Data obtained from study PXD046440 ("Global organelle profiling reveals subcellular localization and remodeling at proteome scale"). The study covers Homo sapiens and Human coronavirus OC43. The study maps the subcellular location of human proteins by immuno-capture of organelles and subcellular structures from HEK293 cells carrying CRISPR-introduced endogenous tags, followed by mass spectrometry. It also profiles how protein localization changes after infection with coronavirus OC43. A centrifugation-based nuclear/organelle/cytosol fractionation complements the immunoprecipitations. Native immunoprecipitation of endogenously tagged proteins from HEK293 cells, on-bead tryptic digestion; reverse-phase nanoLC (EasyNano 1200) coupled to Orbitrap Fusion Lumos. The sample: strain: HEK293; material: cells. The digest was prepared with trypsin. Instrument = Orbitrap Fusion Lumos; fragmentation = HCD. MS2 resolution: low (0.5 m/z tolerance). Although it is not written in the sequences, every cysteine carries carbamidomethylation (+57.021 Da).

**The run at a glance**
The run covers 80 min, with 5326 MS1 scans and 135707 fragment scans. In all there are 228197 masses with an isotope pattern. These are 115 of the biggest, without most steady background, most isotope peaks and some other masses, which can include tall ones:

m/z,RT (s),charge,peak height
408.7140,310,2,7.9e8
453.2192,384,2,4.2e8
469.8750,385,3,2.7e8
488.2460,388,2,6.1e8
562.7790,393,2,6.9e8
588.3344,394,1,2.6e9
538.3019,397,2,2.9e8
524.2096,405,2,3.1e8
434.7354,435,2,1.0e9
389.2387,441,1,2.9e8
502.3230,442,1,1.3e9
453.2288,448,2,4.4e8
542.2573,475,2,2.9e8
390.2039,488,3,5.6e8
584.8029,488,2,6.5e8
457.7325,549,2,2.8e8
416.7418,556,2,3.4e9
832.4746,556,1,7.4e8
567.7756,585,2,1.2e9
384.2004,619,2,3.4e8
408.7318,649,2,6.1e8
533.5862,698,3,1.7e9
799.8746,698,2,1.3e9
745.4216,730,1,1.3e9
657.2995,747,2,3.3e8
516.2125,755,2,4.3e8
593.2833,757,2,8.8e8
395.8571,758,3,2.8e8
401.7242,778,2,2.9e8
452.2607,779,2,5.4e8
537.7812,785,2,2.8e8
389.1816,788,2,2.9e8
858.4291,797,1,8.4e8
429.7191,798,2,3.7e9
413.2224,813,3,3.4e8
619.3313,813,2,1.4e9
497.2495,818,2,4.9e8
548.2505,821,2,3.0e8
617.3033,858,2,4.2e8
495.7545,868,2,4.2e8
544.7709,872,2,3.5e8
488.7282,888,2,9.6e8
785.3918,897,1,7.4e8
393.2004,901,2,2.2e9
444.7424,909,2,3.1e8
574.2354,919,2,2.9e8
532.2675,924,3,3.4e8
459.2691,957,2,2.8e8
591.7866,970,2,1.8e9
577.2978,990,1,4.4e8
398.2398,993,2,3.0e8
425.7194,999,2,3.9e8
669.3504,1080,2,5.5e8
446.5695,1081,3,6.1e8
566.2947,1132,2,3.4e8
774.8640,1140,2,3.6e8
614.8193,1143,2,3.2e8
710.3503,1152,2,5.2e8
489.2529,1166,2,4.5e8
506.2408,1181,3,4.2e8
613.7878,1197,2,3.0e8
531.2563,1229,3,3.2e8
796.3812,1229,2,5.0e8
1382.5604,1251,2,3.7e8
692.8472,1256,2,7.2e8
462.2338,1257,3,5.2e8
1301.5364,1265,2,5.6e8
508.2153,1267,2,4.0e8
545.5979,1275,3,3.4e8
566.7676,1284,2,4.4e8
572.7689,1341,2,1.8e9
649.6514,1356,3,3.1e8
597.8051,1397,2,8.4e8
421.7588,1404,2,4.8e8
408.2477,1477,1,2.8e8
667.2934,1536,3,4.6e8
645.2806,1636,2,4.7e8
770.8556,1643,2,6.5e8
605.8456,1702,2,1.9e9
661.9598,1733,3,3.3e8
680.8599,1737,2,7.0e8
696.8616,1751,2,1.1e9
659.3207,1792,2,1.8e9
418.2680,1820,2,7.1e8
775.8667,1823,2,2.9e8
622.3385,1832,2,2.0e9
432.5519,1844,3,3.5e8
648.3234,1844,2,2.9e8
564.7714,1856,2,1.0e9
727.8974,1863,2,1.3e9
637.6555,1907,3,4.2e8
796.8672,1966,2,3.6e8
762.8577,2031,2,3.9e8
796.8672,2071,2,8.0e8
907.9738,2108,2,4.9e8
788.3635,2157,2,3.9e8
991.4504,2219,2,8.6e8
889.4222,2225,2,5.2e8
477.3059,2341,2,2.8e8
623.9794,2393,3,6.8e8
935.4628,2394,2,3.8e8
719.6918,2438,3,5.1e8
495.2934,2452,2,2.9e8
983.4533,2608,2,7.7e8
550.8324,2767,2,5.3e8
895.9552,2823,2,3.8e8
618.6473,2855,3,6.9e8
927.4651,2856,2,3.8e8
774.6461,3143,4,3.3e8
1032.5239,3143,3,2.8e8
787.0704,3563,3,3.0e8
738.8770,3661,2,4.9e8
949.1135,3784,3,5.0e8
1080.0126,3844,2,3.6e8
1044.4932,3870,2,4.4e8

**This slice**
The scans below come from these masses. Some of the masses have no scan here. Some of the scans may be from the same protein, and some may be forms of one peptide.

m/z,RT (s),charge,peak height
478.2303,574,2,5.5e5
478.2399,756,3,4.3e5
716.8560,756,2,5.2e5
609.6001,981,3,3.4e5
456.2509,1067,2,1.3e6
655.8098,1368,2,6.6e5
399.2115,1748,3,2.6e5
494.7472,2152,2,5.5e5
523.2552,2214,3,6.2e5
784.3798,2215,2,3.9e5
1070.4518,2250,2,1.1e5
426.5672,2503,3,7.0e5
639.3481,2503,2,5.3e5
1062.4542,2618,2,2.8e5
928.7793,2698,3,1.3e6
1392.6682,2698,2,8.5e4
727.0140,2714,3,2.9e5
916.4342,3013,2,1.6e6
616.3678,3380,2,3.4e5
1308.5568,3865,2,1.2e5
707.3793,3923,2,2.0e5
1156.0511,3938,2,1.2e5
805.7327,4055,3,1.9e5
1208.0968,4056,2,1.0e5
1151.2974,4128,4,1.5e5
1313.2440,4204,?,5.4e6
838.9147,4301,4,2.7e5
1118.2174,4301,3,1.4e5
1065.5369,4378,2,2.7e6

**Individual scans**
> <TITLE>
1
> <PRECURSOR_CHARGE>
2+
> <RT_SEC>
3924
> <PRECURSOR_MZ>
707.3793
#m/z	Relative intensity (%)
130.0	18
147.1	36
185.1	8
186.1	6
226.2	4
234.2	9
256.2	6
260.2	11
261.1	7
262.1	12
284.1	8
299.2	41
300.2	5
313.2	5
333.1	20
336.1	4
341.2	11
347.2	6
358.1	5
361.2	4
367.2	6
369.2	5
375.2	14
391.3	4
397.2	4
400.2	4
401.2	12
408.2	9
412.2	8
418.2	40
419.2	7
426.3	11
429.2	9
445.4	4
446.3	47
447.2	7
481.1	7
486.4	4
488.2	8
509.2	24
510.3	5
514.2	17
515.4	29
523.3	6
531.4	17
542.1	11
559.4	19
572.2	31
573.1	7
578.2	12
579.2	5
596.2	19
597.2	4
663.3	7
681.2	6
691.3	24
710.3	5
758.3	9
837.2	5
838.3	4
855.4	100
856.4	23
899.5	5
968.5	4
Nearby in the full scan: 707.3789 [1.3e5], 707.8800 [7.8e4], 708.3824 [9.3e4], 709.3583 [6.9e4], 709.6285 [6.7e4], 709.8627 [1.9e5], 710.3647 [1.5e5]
Likeliest peptide: LANFIPWGPASIQ
Posterior probability: 99%
Ion assignments: 130.0 [y1-NH3+], 147.1 [y1+], 185.1 [b2+], 260.2 [y2+], 299.2 [b3+], 347.2 [y3+], 400.2 [y4-H2O+], 401.2 [y4-NH3+], 418.2 [y4+], 419.2 [y4+ 13C], 429.2 [b4-NH3+], 446.3 [b4+], 447.2 [b4+ 13C], 515.4 [y5+], 531.4 [a5+], 542.1 [b5-NH3+], 559.4 [b5+], 572.2 [y6+], 573.1 [y6+ 13C], 758.3 [y7+], 855.4 [y8+], 856.4 [y8+ 13C], 899.5 [b8+]

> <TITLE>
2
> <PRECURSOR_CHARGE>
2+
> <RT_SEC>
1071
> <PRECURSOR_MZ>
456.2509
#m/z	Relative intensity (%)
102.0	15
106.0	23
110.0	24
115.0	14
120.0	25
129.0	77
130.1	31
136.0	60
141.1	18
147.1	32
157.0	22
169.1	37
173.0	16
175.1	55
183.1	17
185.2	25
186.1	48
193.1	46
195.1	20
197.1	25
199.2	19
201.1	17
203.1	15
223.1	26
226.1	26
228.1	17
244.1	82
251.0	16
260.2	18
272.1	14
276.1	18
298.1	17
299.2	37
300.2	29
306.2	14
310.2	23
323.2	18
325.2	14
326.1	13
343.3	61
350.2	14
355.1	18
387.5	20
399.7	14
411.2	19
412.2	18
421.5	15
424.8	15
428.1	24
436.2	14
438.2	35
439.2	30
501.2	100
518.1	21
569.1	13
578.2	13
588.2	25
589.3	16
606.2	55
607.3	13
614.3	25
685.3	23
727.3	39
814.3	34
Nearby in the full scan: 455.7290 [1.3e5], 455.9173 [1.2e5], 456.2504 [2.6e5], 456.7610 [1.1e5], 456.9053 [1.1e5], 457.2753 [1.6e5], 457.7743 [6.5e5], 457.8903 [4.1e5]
Likeliest peptide: QGHIVAISS
Posterior probability: 98%
Ion assignments: 106.0 [y1+], 110.0 [imm H], 169.1 [b2-NH3+], 186.1 [b2+], 193.1 [y2+], 306.2 [y3+ or b3-NH3+], 323.2 [b3+], 436.2 [b4+], 606.2 [b6+], 607.3 [b6+ 13C]

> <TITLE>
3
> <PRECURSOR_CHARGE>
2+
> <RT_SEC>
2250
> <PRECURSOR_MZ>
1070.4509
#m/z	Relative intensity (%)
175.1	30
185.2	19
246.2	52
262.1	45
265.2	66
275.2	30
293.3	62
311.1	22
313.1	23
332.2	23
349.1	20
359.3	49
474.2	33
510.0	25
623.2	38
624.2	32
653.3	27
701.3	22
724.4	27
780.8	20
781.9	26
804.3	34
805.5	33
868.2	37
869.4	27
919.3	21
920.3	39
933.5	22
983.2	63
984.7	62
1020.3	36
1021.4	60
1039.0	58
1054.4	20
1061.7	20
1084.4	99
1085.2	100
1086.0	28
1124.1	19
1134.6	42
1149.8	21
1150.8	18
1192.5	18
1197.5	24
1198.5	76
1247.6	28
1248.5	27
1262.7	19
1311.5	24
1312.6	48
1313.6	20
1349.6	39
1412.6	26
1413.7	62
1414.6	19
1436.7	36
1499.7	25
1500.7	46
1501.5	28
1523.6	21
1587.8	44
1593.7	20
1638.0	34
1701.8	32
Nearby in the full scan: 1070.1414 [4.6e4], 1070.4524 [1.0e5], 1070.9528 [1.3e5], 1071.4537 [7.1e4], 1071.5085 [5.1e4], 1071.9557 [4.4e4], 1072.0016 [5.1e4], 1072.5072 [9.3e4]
Likeliest peptide: EYFNSSTNLTDSCM[Oxidation]DLAR
Posterior probability: 99%
Ion assignments: 175.1 [y1+], 246.2 [y2+], 265.2 [a2+], 275.2 [b2-H2O+], 293.3 [b2+], 359.3 [y3+], 474.2 [y4+], 623.2 [b5-H2O+], 868.2 [y7+], 983.2 [y8+], 1061.7 [p-H2O++], 1084.4 [y9+], 1197.5 [y10+], 1311.5 [y11+], 1412.6 [y12+], 1499.7 [y13+]

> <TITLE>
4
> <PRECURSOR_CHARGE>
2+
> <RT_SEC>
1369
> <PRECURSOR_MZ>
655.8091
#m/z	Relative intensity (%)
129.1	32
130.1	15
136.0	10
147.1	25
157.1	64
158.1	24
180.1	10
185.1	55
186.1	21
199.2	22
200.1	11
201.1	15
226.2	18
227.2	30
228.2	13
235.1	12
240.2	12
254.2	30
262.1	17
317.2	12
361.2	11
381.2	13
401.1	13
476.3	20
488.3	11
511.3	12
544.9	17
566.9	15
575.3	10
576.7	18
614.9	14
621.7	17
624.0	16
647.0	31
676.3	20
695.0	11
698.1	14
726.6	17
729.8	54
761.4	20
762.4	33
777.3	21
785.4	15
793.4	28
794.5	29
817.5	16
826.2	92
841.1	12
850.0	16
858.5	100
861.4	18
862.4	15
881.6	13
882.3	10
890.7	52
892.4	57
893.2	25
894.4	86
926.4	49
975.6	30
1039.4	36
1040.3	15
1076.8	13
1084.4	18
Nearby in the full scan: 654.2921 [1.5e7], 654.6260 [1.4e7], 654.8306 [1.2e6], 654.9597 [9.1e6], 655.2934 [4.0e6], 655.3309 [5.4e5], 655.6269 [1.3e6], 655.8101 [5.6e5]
Likeliest peptide: GTIM[Oxidation]DTTVDVDK
Posterior probability: 99%
Ion assignments: 129.1 [y1-H2O+], 147.1 [y1+], 254.2 [b3-H2O+], 262.1 [y2+], 361.2 [y3+], 401.1 [b4-H2O+], 476.3 [y4+], 575.3 [y5+], 576.7 [y10++], 647.0 [p-H2O++], 676.3 [y6+], 777.3 [y7+], 892.4 [y8+], 893.2 [y8+ 13C], 1039.4 [y9+], 1040.3 [y9+ 13C]

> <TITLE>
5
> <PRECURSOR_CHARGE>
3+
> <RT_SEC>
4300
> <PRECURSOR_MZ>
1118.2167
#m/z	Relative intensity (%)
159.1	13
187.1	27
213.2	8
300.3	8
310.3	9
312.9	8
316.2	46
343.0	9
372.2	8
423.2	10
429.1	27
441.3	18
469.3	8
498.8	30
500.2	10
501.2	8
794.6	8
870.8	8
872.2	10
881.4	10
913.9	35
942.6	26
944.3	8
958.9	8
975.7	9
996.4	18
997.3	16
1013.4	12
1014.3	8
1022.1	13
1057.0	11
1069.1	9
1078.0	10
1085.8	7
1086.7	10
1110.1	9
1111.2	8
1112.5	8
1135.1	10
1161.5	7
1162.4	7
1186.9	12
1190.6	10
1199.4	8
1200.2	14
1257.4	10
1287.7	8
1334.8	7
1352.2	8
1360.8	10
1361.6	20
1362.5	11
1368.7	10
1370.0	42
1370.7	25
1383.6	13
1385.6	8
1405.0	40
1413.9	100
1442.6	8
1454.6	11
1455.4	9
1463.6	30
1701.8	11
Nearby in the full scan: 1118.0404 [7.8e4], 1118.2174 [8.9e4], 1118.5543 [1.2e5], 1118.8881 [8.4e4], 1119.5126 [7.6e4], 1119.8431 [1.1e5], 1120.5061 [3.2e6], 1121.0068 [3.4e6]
Likeliest peptide: GEELVSPEDLLEWLRPFCADDAWPVRPR
Posterior probability: 99%
Ion assignments: 159.1 [imm W], 187.1 [b2+], 312.9 [y5++], 316.2 [b3+], 429.1 [b4+], 441.3 [y7++], 498.8 [y8++], 500.2 [a5+], 872.2 [y14++], 881.4 [y7+ or y21+++], 913.9 [y22+++], 942.6 [y23+++], 975.7 [y24+++], 996.4 [y8+], 1013.4 [y25+++], 1199.4 [y19++], 1360.8 [y22-H2O++], 1370.0 [y22++], 1413.9 [b24++], 1463.6 [b25++]

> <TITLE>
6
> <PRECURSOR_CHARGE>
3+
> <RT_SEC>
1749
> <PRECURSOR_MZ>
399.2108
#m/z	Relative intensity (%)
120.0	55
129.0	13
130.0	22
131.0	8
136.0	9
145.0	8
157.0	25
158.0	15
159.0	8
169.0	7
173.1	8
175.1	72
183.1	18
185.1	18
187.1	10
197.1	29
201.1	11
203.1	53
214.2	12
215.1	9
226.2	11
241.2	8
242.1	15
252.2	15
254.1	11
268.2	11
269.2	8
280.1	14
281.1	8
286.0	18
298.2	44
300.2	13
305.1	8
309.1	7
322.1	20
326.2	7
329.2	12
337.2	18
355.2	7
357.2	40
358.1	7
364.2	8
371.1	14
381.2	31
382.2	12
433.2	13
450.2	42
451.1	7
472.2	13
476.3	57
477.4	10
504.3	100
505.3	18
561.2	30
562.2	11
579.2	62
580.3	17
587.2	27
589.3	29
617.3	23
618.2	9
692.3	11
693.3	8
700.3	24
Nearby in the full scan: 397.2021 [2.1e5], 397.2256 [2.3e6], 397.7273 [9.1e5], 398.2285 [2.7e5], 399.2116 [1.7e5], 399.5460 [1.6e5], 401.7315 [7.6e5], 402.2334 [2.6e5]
Likeliest peptide: REAFLEQFR
Posterior probability: 99%
Ion assignments: 120.0 [imm F], 175.1 [y1+], 286.0 [b2+], 309.1 [b5++], 322.1 [y2+], 329.2 [a3+], 357.2 [b3+], 358.1 [b3+ 13C], 433.2 [y3-NH3+], 450.2 [y3+], 451.1 [y3+ 13C], 504.3 [b4+], 505.3 [b4+ 13C], 579.2 [y4+], 580.3 [y4+ 13C], 617.3 [b5+], 618.2 [b5+ 13C], 692.3 [y5+]

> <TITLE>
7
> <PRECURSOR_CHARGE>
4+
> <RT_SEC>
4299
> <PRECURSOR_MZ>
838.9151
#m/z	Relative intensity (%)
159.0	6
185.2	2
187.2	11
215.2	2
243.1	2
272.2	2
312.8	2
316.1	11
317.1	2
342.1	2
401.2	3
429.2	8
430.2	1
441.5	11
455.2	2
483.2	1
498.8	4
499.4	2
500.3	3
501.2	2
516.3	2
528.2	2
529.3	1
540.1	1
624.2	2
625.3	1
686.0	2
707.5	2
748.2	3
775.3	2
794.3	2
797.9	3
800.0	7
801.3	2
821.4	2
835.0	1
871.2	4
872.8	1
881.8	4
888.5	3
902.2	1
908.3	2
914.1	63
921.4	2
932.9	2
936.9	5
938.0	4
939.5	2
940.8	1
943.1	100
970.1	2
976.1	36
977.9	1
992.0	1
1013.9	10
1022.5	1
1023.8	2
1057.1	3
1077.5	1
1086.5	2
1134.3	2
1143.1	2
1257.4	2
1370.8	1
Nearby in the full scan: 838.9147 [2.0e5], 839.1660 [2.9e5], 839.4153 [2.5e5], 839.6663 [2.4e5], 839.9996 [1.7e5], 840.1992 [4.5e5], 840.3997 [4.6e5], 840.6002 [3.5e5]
Same neutral mass as scan 5, in a different charge state and at about the same time. Shared peaks include scan 5's b2+, b3+, b4+, y5++, y7++ and y8++.
Likeliest peptide: GEELVSPEDLLEWLRPFCADDAWPVRPR
Posterior probability: 90%
Ion assignments: 187.2 [b2+], 272.2 [y2+], 312.8 [y5++], 316.1 [b3+], 401.2 [a4+], 429.2 [b4+], 430.2 [b4+ 13C], 441.5 [y7++], 498.8 [y8++], 500.3 [a5+], 528.2 [b5+], 624.2 [y5+], 800.0 [y19+++]

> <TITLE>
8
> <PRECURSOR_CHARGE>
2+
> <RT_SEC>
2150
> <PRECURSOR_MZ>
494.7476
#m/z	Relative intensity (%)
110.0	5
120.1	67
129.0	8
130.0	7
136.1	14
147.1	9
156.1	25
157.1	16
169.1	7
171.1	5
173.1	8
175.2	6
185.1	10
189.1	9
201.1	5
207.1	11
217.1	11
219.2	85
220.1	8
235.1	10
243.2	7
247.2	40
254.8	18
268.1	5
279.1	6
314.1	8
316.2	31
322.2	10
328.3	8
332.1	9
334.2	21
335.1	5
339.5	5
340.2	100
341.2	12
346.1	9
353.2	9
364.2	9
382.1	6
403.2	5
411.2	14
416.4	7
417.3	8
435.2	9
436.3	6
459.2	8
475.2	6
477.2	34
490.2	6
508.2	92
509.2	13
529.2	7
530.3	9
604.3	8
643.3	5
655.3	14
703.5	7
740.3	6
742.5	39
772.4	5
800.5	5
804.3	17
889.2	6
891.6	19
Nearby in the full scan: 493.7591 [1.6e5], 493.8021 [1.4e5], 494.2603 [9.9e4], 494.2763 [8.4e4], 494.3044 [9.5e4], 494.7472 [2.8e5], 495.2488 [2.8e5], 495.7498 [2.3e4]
Likeliest peptide: VFSFPAPSH
Posterior probability: 99%
Ion assignments: 110.0 [imm H], 120.1 [imm F], 156.1 [y1+], 219.2 [a2+], 243.2 [y2+], 247.2 [b2+], 254.8 [y5++], 316.2 [b3-H2O+], 322.2 [y3-H2O+], 328.3 [y6++], 334.2 [b3+], 340.2 [y3+], 411.2 [y4+], 490.2 [y5-H2O+], 508.2 [y5+], 509.2 [y5+ 13C], 655.3 [y6+], 742.5 [y7+]

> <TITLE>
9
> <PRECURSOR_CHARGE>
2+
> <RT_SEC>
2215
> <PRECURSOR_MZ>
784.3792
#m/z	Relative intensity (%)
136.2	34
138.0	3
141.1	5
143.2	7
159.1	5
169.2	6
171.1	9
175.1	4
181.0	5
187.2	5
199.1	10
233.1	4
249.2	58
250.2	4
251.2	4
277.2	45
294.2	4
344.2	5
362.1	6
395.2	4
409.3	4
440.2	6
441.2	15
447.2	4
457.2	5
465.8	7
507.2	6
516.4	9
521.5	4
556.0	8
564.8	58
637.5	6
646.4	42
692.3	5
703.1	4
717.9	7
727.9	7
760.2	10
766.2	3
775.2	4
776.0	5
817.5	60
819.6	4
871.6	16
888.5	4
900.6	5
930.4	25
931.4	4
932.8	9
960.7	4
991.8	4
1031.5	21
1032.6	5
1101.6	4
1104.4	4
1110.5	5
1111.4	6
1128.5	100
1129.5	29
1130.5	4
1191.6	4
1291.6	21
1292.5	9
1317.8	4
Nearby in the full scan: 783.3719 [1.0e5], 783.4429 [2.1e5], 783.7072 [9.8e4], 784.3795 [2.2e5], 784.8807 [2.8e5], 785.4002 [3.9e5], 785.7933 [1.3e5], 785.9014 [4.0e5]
Likeliest peptide: YIYPTIGGFDHER
Posterior probability: 99%
Ion assignments: 175.1 [y1+], 249.2 [a2+], 277.2 [b2+], 409.3 [y7++], 440.2 [b3+], 441.2 [y3+], 465.8 [y8++], 516.4 [y9++], 564.8 [y10++], 646.4 [y11++], 760.2 [y6+], 817.5 [y7+], 930.4 [y8+], 931.4 [y8+ 13C], 1031.5 [y9+], 1032.6 [y9+ 13C], 1111.4 [y10-NH3+], 1128.5 [y10+], 1129.5 [y10+ 13C], 1291.6 [y11+], 1292.5 [y11+ 13C]

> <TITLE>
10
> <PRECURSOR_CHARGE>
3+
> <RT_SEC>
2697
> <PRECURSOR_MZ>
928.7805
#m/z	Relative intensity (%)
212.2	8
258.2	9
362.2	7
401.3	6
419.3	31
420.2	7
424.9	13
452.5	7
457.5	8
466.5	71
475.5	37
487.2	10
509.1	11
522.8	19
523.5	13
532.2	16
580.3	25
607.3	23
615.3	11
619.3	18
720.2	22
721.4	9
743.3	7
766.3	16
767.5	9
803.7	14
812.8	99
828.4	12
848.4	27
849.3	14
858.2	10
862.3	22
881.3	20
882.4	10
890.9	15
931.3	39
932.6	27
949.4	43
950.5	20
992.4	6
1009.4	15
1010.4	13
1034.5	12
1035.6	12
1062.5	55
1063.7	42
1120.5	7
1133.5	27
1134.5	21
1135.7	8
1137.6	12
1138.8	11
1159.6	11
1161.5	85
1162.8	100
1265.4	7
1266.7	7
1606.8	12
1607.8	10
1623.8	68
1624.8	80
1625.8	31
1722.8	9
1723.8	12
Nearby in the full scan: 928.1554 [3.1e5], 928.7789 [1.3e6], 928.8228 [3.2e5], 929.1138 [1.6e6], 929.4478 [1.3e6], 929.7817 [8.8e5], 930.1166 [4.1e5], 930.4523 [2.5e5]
Likeliest peptide: RGYDDLQTIVPTCQQQDFSIGSQK
Posterior probability: 99%
Ion assignments: 258.2 [y2-NH3+], 362.2 [y3+], 401.3 [y4-H2O+], 419.3 [y4+], 420.2 [y4+ 13C], 424.9 [b7++], 475.5 [b8++], 532.2 [y5+ or b9++], 607.3 [b5+], 619.3 [y6+], 720.2 [b6+], 721.4 [b6+ 13C], 766.3 [y7+], 767.5 [y7+ 13C], 812.8 [y14++], 848.4 [b7+], 849.3 [b7+ 13C], 862.3 [y15++], 881.3 [y8+], 882.4 [y8+ 13C], 931.3 [b8-H2O+], 949.4 [b8+], 950.5 [b8+ 13C], 992.4 [y9-NH3+], 1009.4 [y9+], 1034.5 [a9+], 1062.5 [b9+], 1063.7 [b9+ 13C], 1120.5 [y10-NH3+], 1133.5 [a10+], 1137.6 [y10+], 1161.5 [b10+], 1623.8 [y14+], 1624.8 [y14+ 13C], 1722.8 [y15+]

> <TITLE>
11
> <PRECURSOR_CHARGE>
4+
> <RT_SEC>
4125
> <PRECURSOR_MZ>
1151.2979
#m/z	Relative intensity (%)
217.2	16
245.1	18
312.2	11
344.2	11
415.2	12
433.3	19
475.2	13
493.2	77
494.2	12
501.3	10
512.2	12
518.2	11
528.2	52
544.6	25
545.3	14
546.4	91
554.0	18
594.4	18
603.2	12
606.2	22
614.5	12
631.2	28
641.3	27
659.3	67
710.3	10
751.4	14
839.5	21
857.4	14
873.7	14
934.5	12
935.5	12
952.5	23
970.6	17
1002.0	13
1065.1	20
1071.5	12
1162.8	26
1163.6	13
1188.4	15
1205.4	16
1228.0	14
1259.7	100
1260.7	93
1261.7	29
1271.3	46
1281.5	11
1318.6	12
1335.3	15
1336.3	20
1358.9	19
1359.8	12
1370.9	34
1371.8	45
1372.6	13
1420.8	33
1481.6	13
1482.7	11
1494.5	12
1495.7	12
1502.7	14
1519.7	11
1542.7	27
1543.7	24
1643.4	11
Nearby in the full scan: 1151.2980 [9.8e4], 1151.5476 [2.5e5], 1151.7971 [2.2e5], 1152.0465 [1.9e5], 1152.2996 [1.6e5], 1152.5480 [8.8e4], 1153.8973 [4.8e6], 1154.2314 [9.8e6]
Likeliest peptide: QGCHPFYESVISNPFVAESEGTYDTYQHVPVESFAEVLLR
Posterior probability: 90%
Ion assignments: 554.0 [b9++], 710.3 [b6-NH3+], 934.5 [y8+], 1002.0 [y17++], 1162.8 [y10+ or y20++], 1205.4 [b10+], 1259.7 [y11+], 1260.7 [y11+ 13C], 1318.6 [b11+], 1335.3 [y23++], 1358.9 [y12+], 1359.8 [y12+ 13C], 1370.9 [y24++], 1495.7 [y13+], 1502.7 [b13-NH3+], 1519.7 [b13+], 1542.7 [y27++]

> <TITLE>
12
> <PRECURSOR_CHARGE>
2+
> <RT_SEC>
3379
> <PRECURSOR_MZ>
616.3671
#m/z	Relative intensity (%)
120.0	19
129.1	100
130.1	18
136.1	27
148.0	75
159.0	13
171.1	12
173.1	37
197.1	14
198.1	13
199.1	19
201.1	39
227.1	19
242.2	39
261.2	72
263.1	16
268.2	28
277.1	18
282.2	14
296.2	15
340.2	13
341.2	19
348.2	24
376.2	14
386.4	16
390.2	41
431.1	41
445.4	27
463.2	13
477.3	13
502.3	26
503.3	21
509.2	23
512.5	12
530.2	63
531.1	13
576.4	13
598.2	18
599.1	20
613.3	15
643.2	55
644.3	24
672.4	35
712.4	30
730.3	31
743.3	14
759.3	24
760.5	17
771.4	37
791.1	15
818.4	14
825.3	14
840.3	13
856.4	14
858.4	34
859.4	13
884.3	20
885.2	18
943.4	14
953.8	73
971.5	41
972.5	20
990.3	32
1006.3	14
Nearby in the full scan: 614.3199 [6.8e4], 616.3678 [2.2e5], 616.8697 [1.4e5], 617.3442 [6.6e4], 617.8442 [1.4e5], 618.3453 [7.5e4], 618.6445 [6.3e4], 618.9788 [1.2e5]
Likeliest peptide: KIPGIYVLSLE
Posterior probability: 99%
Ion assignments: 136.1 [imm Y], 148.0 [y1+], 242.2 [b2+], 261.2 [y2+], 348.2 [y3+], 509.2 [b5+], 672.4 [b6+], 771.4 [b7+], 818.4 [y7-H2O+], 971.5 [b9+]

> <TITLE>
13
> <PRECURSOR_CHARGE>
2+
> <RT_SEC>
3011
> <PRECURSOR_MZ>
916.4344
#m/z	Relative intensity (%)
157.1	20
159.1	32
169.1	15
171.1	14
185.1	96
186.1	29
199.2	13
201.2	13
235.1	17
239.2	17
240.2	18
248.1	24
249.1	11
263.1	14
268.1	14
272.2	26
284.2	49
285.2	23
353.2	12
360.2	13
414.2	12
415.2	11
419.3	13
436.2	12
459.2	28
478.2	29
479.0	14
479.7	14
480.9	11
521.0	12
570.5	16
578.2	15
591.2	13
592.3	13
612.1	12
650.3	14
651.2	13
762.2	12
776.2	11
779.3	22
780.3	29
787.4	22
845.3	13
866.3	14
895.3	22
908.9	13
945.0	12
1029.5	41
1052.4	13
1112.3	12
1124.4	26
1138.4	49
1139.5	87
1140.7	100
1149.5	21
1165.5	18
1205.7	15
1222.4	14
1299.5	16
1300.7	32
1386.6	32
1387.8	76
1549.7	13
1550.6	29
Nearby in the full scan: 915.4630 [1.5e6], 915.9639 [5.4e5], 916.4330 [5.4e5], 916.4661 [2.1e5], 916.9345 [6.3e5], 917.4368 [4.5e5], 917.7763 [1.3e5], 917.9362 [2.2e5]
Likeliest peptide: IAVYSCPFDGMITETK
Posterior probability: 90%
Ion assignments: 157.1 [a2+], 185.1 [b2+], 248.1 [y2+], 284.2 [b3+], 360.2 [y3-NH3+], 419.3 [a4+], 478.2 [y4+], 591.2 [y5+], 762.2 [y7-NH3+], 779.3 [y7+], 1138.4 [y10+]

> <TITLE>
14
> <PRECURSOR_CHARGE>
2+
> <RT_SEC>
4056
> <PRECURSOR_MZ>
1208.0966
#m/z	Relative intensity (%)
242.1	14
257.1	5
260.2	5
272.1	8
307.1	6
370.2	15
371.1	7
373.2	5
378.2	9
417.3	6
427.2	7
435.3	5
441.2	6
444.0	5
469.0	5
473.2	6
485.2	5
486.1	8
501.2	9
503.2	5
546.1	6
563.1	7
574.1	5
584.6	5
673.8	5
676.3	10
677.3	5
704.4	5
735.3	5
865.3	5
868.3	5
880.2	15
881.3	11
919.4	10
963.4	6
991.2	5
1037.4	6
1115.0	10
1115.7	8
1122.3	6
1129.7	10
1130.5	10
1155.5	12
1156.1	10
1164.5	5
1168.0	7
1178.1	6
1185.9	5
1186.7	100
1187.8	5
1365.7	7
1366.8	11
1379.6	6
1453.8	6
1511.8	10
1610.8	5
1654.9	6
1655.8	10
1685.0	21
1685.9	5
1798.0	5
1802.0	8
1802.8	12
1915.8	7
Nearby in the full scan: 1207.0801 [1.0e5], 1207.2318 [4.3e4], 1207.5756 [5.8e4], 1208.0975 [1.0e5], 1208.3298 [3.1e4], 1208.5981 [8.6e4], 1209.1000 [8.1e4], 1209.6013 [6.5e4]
Likeliest peptide: LQQMLFSDSPFLQGFLQQCK
Posterior probability: 99%
Ion assignments: 242.1 [b2+], 307.1 [y2+], 370.2 [b3+], 417.3 [y3-H2O+], 435.3 [y3+], 473.2 [a4+], 501.2 [b4+], 546.1 [y4-NH3+], 563.1 [y4+], 676.3 [y5+], 677.3 [y5+ 13C], 880.2 [y7+], 963.4 [b8+], 1365.7 [y11+]

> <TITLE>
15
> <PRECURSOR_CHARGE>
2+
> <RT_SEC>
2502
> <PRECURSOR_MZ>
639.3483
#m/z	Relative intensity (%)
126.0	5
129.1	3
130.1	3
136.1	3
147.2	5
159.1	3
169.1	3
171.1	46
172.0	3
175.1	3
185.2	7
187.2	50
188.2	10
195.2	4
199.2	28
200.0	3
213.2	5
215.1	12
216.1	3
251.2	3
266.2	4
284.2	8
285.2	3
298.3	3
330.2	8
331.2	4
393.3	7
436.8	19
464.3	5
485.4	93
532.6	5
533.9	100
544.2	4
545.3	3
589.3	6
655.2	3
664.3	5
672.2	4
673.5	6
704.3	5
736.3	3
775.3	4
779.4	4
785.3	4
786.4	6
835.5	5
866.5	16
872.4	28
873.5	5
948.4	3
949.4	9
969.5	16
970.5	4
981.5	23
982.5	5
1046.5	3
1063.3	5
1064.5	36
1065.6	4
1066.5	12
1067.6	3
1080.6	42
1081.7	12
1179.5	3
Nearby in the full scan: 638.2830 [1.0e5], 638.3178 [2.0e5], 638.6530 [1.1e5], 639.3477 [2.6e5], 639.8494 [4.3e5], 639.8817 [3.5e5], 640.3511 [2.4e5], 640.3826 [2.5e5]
Likeliest peptide: TIDYIQFLHK
Posterior probability: 90%
Ion assignments: 129.1 [y1-H2O+], 130.1 [y1-NH3+], 136.1 [imm Y], 147.2 [y1+], 187.2 [a2+], 215.1 [b2+], 266.2 [y2-H2O+], 284.2 [y2+], 330.2 [b3+], 393.3 [y6++], 544.2 [y4+], 1046.5 [y8-NH3+]

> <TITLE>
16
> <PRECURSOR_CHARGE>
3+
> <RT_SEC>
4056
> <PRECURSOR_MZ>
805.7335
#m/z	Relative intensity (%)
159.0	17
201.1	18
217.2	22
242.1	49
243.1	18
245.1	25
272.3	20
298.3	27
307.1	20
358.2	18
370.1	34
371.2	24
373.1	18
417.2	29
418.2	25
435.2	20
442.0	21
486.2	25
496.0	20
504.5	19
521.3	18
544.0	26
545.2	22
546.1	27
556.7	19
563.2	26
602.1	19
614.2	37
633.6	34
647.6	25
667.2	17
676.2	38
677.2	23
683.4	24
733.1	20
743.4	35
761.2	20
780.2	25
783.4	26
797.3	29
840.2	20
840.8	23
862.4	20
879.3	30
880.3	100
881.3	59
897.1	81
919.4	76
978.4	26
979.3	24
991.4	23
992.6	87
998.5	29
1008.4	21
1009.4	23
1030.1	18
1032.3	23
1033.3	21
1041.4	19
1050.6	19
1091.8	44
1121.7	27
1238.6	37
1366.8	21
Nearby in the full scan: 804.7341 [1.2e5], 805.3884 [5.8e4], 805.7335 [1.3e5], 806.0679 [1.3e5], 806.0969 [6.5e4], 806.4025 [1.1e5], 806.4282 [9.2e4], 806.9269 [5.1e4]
The same neutral mass as scan 14, at another charge and at about the same time. Recurring here: that scan's b2+, b3+, y2+, y3+, y4+, y5+ and y7+.
Likeliest peptide: LQQMLFSDSPFLQGFLQQCK
Posterior probability: 99%
Ion assignments: 242.1 [b2+], 307.1 [y2+], 370.1 [b3+], 435.2 [y3+], 546.1 [y4-NH3+], 563.2 [y4+], 614.2 [b5+], 676.2 [y5+], 683.4 [y11++], 743.4 [b6-H2O+], 761.2 [b6+], 797.3 [b14++], 862.4 [y7-H2O+], 880.3 [y7+], 881.3 [y7+ 13C], 991.4 [y8-NH3+ or b17++], 1008.4 [y8+], 1032.3 [b9-H2O+], 1050.6 [b9+], 1121.7 [y9+]

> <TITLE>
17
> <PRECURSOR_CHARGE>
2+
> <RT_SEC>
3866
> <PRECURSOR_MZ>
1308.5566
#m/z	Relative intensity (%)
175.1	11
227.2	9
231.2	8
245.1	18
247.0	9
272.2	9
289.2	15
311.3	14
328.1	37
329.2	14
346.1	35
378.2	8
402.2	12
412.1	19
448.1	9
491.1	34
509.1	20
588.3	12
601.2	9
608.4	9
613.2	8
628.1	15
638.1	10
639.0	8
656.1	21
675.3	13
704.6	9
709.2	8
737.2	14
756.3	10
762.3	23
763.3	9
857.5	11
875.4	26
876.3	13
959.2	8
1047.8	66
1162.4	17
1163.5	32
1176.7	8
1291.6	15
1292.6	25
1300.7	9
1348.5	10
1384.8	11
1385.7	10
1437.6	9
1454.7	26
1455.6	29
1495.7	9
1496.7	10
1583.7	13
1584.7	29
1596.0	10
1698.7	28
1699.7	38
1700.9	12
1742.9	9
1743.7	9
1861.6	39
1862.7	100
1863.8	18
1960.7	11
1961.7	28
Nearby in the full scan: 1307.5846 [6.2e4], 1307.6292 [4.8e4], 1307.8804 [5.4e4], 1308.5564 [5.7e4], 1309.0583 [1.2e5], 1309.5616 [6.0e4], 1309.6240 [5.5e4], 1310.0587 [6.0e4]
Likeliest peptide: DETYFVYDEYEDGDLSSWINR
Posterior probability: 99%
Ion assignments: 175.1 [y1+], 227.2 [b2-H2O+], 245.1 [b2+], 272.2 [y2-NH3+], 289.2 [y2+], 328.1 [b3-H2O+], 346.1 [b3+], 402.2 [y3+], 491.1 [b4-H2O+], 509.1 [b4+], 588.3 [y4+], 656.1 [b5+], 675.3 [y5+], 737.2 [b6-H2O+], 762.3 [y6+], 763.3 [y6+ 13C], 857.5 [y7-H2O+], 875.4 [y7+], 876.3 [y7+ 13C], 1047.8 [y9+], 1162.4 [b9+ or y10+], 1291.6 [y11+], 1437.6 [y12-NH3+], 1454.7 [y12+], 1455.6 [y12+ 13C], 1583.7 [y13+], 1698.7 [y14+], 1861.6 [y15+], 1960.7 [y16+]

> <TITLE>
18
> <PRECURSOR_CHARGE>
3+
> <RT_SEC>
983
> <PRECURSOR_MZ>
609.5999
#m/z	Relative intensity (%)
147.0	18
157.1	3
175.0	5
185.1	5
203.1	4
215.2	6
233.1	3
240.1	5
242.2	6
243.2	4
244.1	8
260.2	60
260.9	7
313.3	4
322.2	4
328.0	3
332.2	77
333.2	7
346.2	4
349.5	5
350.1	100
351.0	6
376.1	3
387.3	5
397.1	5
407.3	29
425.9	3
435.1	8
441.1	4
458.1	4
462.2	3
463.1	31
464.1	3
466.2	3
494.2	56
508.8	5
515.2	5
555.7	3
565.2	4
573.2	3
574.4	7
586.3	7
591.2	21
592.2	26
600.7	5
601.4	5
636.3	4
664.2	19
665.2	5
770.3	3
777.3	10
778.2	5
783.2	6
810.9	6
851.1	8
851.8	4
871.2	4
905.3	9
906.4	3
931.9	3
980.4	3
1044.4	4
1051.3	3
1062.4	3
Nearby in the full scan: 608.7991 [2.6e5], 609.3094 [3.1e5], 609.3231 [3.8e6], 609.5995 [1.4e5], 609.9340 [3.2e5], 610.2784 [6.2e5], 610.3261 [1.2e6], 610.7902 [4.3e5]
Likeliest peptide: AASM[Oxidation]HCQELM[Oxidation]ATGYPK
Posterior probability: 90%
Ion assignments: 147.0 [y1+], 244.1 [y2+], 407.3 [y3+], 466.2 [b8++], 565.2 [y5+], 636.3 [y6+], 1044.4 [b9+]

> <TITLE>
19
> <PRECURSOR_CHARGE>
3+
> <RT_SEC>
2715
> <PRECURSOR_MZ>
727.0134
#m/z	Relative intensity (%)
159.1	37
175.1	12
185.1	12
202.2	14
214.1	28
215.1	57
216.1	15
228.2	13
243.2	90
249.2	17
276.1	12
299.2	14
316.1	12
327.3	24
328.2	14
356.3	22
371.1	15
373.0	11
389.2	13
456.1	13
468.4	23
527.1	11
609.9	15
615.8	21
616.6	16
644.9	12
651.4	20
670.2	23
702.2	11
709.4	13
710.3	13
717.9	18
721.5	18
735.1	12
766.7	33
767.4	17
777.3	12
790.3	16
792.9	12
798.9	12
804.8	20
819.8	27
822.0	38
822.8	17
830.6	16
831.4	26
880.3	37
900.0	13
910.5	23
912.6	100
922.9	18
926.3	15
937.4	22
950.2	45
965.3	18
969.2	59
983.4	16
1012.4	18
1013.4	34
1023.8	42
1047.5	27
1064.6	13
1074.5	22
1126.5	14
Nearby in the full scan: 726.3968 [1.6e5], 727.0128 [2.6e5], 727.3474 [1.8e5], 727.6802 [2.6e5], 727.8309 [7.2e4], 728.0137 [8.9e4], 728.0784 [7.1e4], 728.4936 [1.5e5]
Likeliest peptide: LEIYQEDQIHFM[Oxidation]CPLAR
Posterior probability: 99%
Ion assignments: 175.1 [y1+], 215.1 [a2+], 228.2 [y2-H2O+], 243.2 [b2+], 356.3 [b3+], 456.1 [y4+ or y7++], 644.9 [y10++], 766.7 [y12++], 822.0 [y13-H2O++], 910.5 [y7+], 912.6 [y14++], 969.2 [y15++], 1047.5 [y8+]

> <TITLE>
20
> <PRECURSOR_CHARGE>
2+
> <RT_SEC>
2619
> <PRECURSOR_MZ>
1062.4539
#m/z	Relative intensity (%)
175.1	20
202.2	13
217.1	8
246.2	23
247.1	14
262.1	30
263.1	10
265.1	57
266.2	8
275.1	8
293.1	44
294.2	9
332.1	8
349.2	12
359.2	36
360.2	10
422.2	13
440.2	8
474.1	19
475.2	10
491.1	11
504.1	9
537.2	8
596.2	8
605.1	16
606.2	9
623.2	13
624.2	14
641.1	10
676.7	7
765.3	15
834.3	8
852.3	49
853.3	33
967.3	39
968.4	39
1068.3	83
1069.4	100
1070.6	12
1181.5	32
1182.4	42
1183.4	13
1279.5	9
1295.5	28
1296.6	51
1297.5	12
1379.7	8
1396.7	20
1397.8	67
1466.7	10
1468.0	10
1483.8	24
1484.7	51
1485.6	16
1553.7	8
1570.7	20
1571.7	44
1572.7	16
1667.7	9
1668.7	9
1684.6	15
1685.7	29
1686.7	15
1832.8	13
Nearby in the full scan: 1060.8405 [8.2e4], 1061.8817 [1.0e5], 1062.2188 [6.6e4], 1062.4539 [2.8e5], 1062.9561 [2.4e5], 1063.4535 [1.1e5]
Against scan 3, this peptide measures about 15.99 Da lighter. Shared peaks include scan 3's b2+, y1+, y2+, y3+ and y4+. Moved by the same mass: that scan's y7+ to 852.3, y8+ to 967.3, y9+ to 1068.3, y10+ to 1181.5, y11+ to 1295.5.
Likeliest peptide: EYFNSSTNLTDSCMDLAR
Posterior probability: 99%
Ion assignments: 175.1 [y1+], 246.2 [y2+], 265.1 [a2+], 275.1 [b2-H2O+], 293.1 [b2+], 359.2 [y3+], 360.2 [y3+ 13C], 422.2 [b3-H2O+], 440.2 [b3+], 474.1 [y4+], 537.2 [b4-NH3+], 605.1 [y5+], 623.2 [b5-H2O+], 624.2 [b5-NH3+], 641.1 [b5+], 765.3 [y6+], 852.3 [y7+], 853.3 [y7+ 13C], 967.3 [y8+], 1068.3 [y9+], 1181.5 [y10+], 1295.5 [y11+], 1379.7 [y12-NH3+], 1396.7 [y12+], 1466.7 [y13-NH3+], 1483.8 [y13+], 1553.7 [y14-NH3+], 1570.7 [y14+], 1667.7 [y15-NH3+], 1668.7 [y15-NH3+ 13C], 1684.6 [y15+]

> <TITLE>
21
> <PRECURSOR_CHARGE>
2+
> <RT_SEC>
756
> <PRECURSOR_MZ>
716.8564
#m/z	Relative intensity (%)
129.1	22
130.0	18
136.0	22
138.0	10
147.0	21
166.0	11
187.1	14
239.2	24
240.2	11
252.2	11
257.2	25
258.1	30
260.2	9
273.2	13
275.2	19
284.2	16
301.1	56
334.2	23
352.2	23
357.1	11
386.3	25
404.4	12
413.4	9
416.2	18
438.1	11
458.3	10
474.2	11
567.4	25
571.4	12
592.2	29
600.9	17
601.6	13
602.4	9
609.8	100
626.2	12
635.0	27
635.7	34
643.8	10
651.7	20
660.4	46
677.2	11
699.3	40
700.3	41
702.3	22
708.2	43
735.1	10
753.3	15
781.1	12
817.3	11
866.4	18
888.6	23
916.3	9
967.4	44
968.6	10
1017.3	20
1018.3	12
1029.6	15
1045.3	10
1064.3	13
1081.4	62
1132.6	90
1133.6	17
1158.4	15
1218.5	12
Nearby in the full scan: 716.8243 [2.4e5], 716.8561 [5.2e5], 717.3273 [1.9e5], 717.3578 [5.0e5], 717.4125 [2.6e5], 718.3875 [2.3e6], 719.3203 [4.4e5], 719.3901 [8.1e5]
Likeliest peptide: ITHNGETLYEQK
Posterior probability: 99%
Ion assignments: 129.1 [y1-H2O+], 136.0 [imm Y], 147.0 [y1+], 187.1 [a2+], 275.2 [y2+], 334.2 [b3-H2O+], 352.2 [b3+], 609.8 [y10++], 660.4 [y11++], 708.2 [p-H2O++], 753.3 [b7+], 866.4 [b8+], 967.4 [y8+], 968.6 [y8+ 13C], 1029.6 [b9+], 1081.4 [y9+], 1158.4 [b10+], 1218.5 [y10+]

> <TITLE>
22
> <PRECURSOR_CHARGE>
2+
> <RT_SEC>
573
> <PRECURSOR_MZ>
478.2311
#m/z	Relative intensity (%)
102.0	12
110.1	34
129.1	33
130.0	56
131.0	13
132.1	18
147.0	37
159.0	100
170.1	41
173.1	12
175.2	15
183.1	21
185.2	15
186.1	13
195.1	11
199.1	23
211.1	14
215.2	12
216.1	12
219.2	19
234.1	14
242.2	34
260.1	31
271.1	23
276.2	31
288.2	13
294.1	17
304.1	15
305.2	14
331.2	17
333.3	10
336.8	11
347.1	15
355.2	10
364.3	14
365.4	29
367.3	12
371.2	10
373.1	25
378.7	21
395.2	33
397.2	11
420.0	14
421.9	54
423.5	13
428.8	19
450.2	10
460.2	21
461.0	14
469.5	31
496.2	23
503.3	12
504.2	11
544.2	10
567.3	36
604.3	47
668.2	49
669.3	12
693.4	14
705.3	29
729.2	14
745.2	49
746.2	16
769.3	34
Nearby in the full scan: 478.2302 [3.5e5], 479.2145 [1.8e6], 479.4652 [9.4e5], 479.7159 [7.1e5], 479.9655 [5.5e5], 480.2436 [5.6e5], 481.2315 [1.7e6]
Likeliest peptide: WTTATTM[Oxidation]K
Posterior probability: 99%
Ion assignments: 129.1 [y1-H2O+], 147.0 [y1+], 260.1 [a2+], 276.2 [y2-H2O+], 288.2 [b2+], 294.1 [y2+], 371.2 [b3-H2O+], 395.2 [y3+], 460.2 [b4+], 469.5 [p-H2O++], 496.2 [y4+], 567.3 [y5+], 668.2 [y6+], 669.3 [y6+ 13C], 769.3 [y7+]

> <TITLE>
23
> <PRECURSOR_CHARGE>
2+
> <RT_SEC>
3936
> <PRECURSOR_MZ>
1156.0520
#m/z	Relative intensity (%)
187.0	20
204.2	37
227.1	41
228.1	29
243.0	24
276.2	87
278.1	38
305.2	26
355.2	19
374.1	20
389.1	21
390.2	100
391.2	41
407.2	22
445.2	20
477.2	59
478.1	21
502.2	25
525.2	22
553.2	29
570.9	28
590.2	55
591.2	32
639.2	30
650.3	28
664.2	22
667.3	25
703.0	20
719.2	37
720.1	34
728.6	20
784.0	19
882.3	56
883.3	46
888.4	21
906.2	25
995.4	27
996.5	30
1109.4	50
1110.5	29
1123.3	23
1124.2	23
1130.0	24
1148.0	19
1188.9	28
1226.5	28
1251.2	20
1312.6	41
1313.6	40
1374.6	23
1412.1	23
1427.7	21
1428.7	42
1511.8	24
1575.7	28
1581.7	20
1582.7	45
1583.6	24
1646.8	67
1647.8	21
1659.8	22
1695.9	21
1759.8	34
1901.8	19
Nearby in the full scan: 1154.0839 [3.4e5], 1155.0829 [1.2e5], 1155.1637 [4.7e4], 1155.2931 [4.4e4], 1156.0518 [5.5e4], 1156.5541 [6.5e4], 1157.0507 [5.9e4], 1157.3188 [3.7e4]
Likeliest peptide: FQNYLAM[Oxidation]DGFLLYELGDTGK
Posterior probability: 99%
Ion assignments: 187.0 [y2-NH3+], 204.2 [y2+], 276.2 [b2+], 305.2 [y3+], 390.2 [b3+], 477.2 [y5+], 478.1 [y5+ 13C], 525.2 [a4+], 553.2 [b4+], 590.2 [y6+], 719.2 [y7+], 882.3 [y8+], 995.4 [y9+], 1312.6 [y12+], 1313.6 [y12+ 13C], 1427.7 [y13+], 1575.7 [b13-NH3+]

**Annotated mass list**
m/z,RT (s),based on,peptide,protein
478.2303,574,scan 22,WTTATTM[Oxidation]K,NBAS
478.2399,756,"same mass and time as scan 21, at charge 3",ITHNGETLYEQK,ZNF121
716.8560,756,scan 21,ITHNGETLYEQK,ZNF121
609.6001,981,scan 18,AASM[Oxidation]HCQELM[Oxidation]ATGYPK,NBAS
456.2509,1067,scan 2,QGHIVAISS,DHRS7B
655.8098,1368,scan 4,GTIM[Oxidation]DTTVDVDK,DHRS7B
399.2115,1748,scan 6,REAFLEQFR,TUBG1
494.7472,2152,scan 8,VFSFPAPSH,TEX264
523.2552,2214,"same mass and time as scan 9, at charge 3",YIYPTIGGFDHER,NBAS
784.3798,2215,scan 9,YIYPTIGGFDHER,NBAS
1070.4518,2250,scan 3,EYFNSSTNLTDSCM[Oxidation]DLAR,NBAS
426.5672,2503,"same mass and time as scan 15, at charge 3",TIDYIQFLHK,MLX
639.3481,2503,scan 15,TIDYIQFLHK,MLX
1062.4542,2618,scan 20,EYFNSSTNLTDSCMDLAR,NBAS
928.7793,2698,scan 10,RGYDDLQTIVPTCQQQDFSIGSQK,MLX
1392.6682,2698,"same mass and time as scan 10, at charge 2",RGYDDLQTIVPTCQQQDFSIGSQK,MLX
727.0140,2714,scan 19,LEIYQEDQIHFM[Oxidation]CPLAR,TEX264
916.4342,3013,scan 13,IAVYSCPFDGMITETK,CCT8
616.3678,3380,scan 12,KIPGIYVLSLE,PPT1
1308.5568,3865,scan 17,DETYFVYDEYEDGDLSSWINR,TMX3
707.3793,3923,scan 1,LANFIPWGPASIQ,TUBG1 (or a close relative)
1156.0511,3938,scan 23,FQNYLAM[Oxidation]DGFLLYELGDTGK,TMX3
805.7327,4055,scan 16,LQQMLFSDSPFLQGFLQQCK,GRAMD1A
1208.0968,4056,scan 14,LQQMLFSDSPFLQGFLQQCK,GRAMD1A
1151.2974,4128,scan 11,QGCHPFYESVISNPFVAESEGTYDTYQHVPVESFAEVLLR,NBAS
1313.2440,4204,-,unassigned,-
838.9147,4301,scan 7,GEELVSPEDLLEWLRPFCADDAWPVRPR,NBAS
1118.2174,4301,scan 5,GEELVSPEDLLEWLRPFCADDAWPVRPR,NBAS
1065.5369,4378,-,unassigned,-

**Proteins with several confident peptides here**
- Scans 1 and 6: 2 peptides of Tubulin gamma-1 chain (TUBG1, P23258). These scans cover residues 345-357 and 401-409 of its 451 residues. 1 of the peptides could also come from a close relative.
- Scans 2 and 4: 2 peptides of Dehydrogenase/reductase SDR family member 7B (DHRS7B, Q6IAN0). These scans cover residues 149-160 and 186-194 of its 325 residues.
- Scans 3, 5, 7, 9, 11, 18, 20 and 22: 6 peptides of NBAS subunit of NRZ tethering complex (NBAS, A2RRP1). These scans cover residues 1180-1197, 1299-1314, 1409-1416, 1470-1509, 1746-1758 and 2079-2106 of its 2371 residues.
- Scans 8 and 19: 2 peptides of Testis-expressed protein 264 (TEX264, Q9Y6I9). These scans cover residues 122-130 and 170-186 of its 313 residues.
- Scans 10 and 15: 2 peptides of Max-like protein X (MLX, Q9UH92). These scans cover residues 147-170 and 180-189 of its 298 residues.
- Scans 17 and 23: 2 peptides of Protein disulfide-isomerase TMX3 (TMX3, Q96JJ7). These scans cover residues 205-225 and 228-247 of its 454 residues.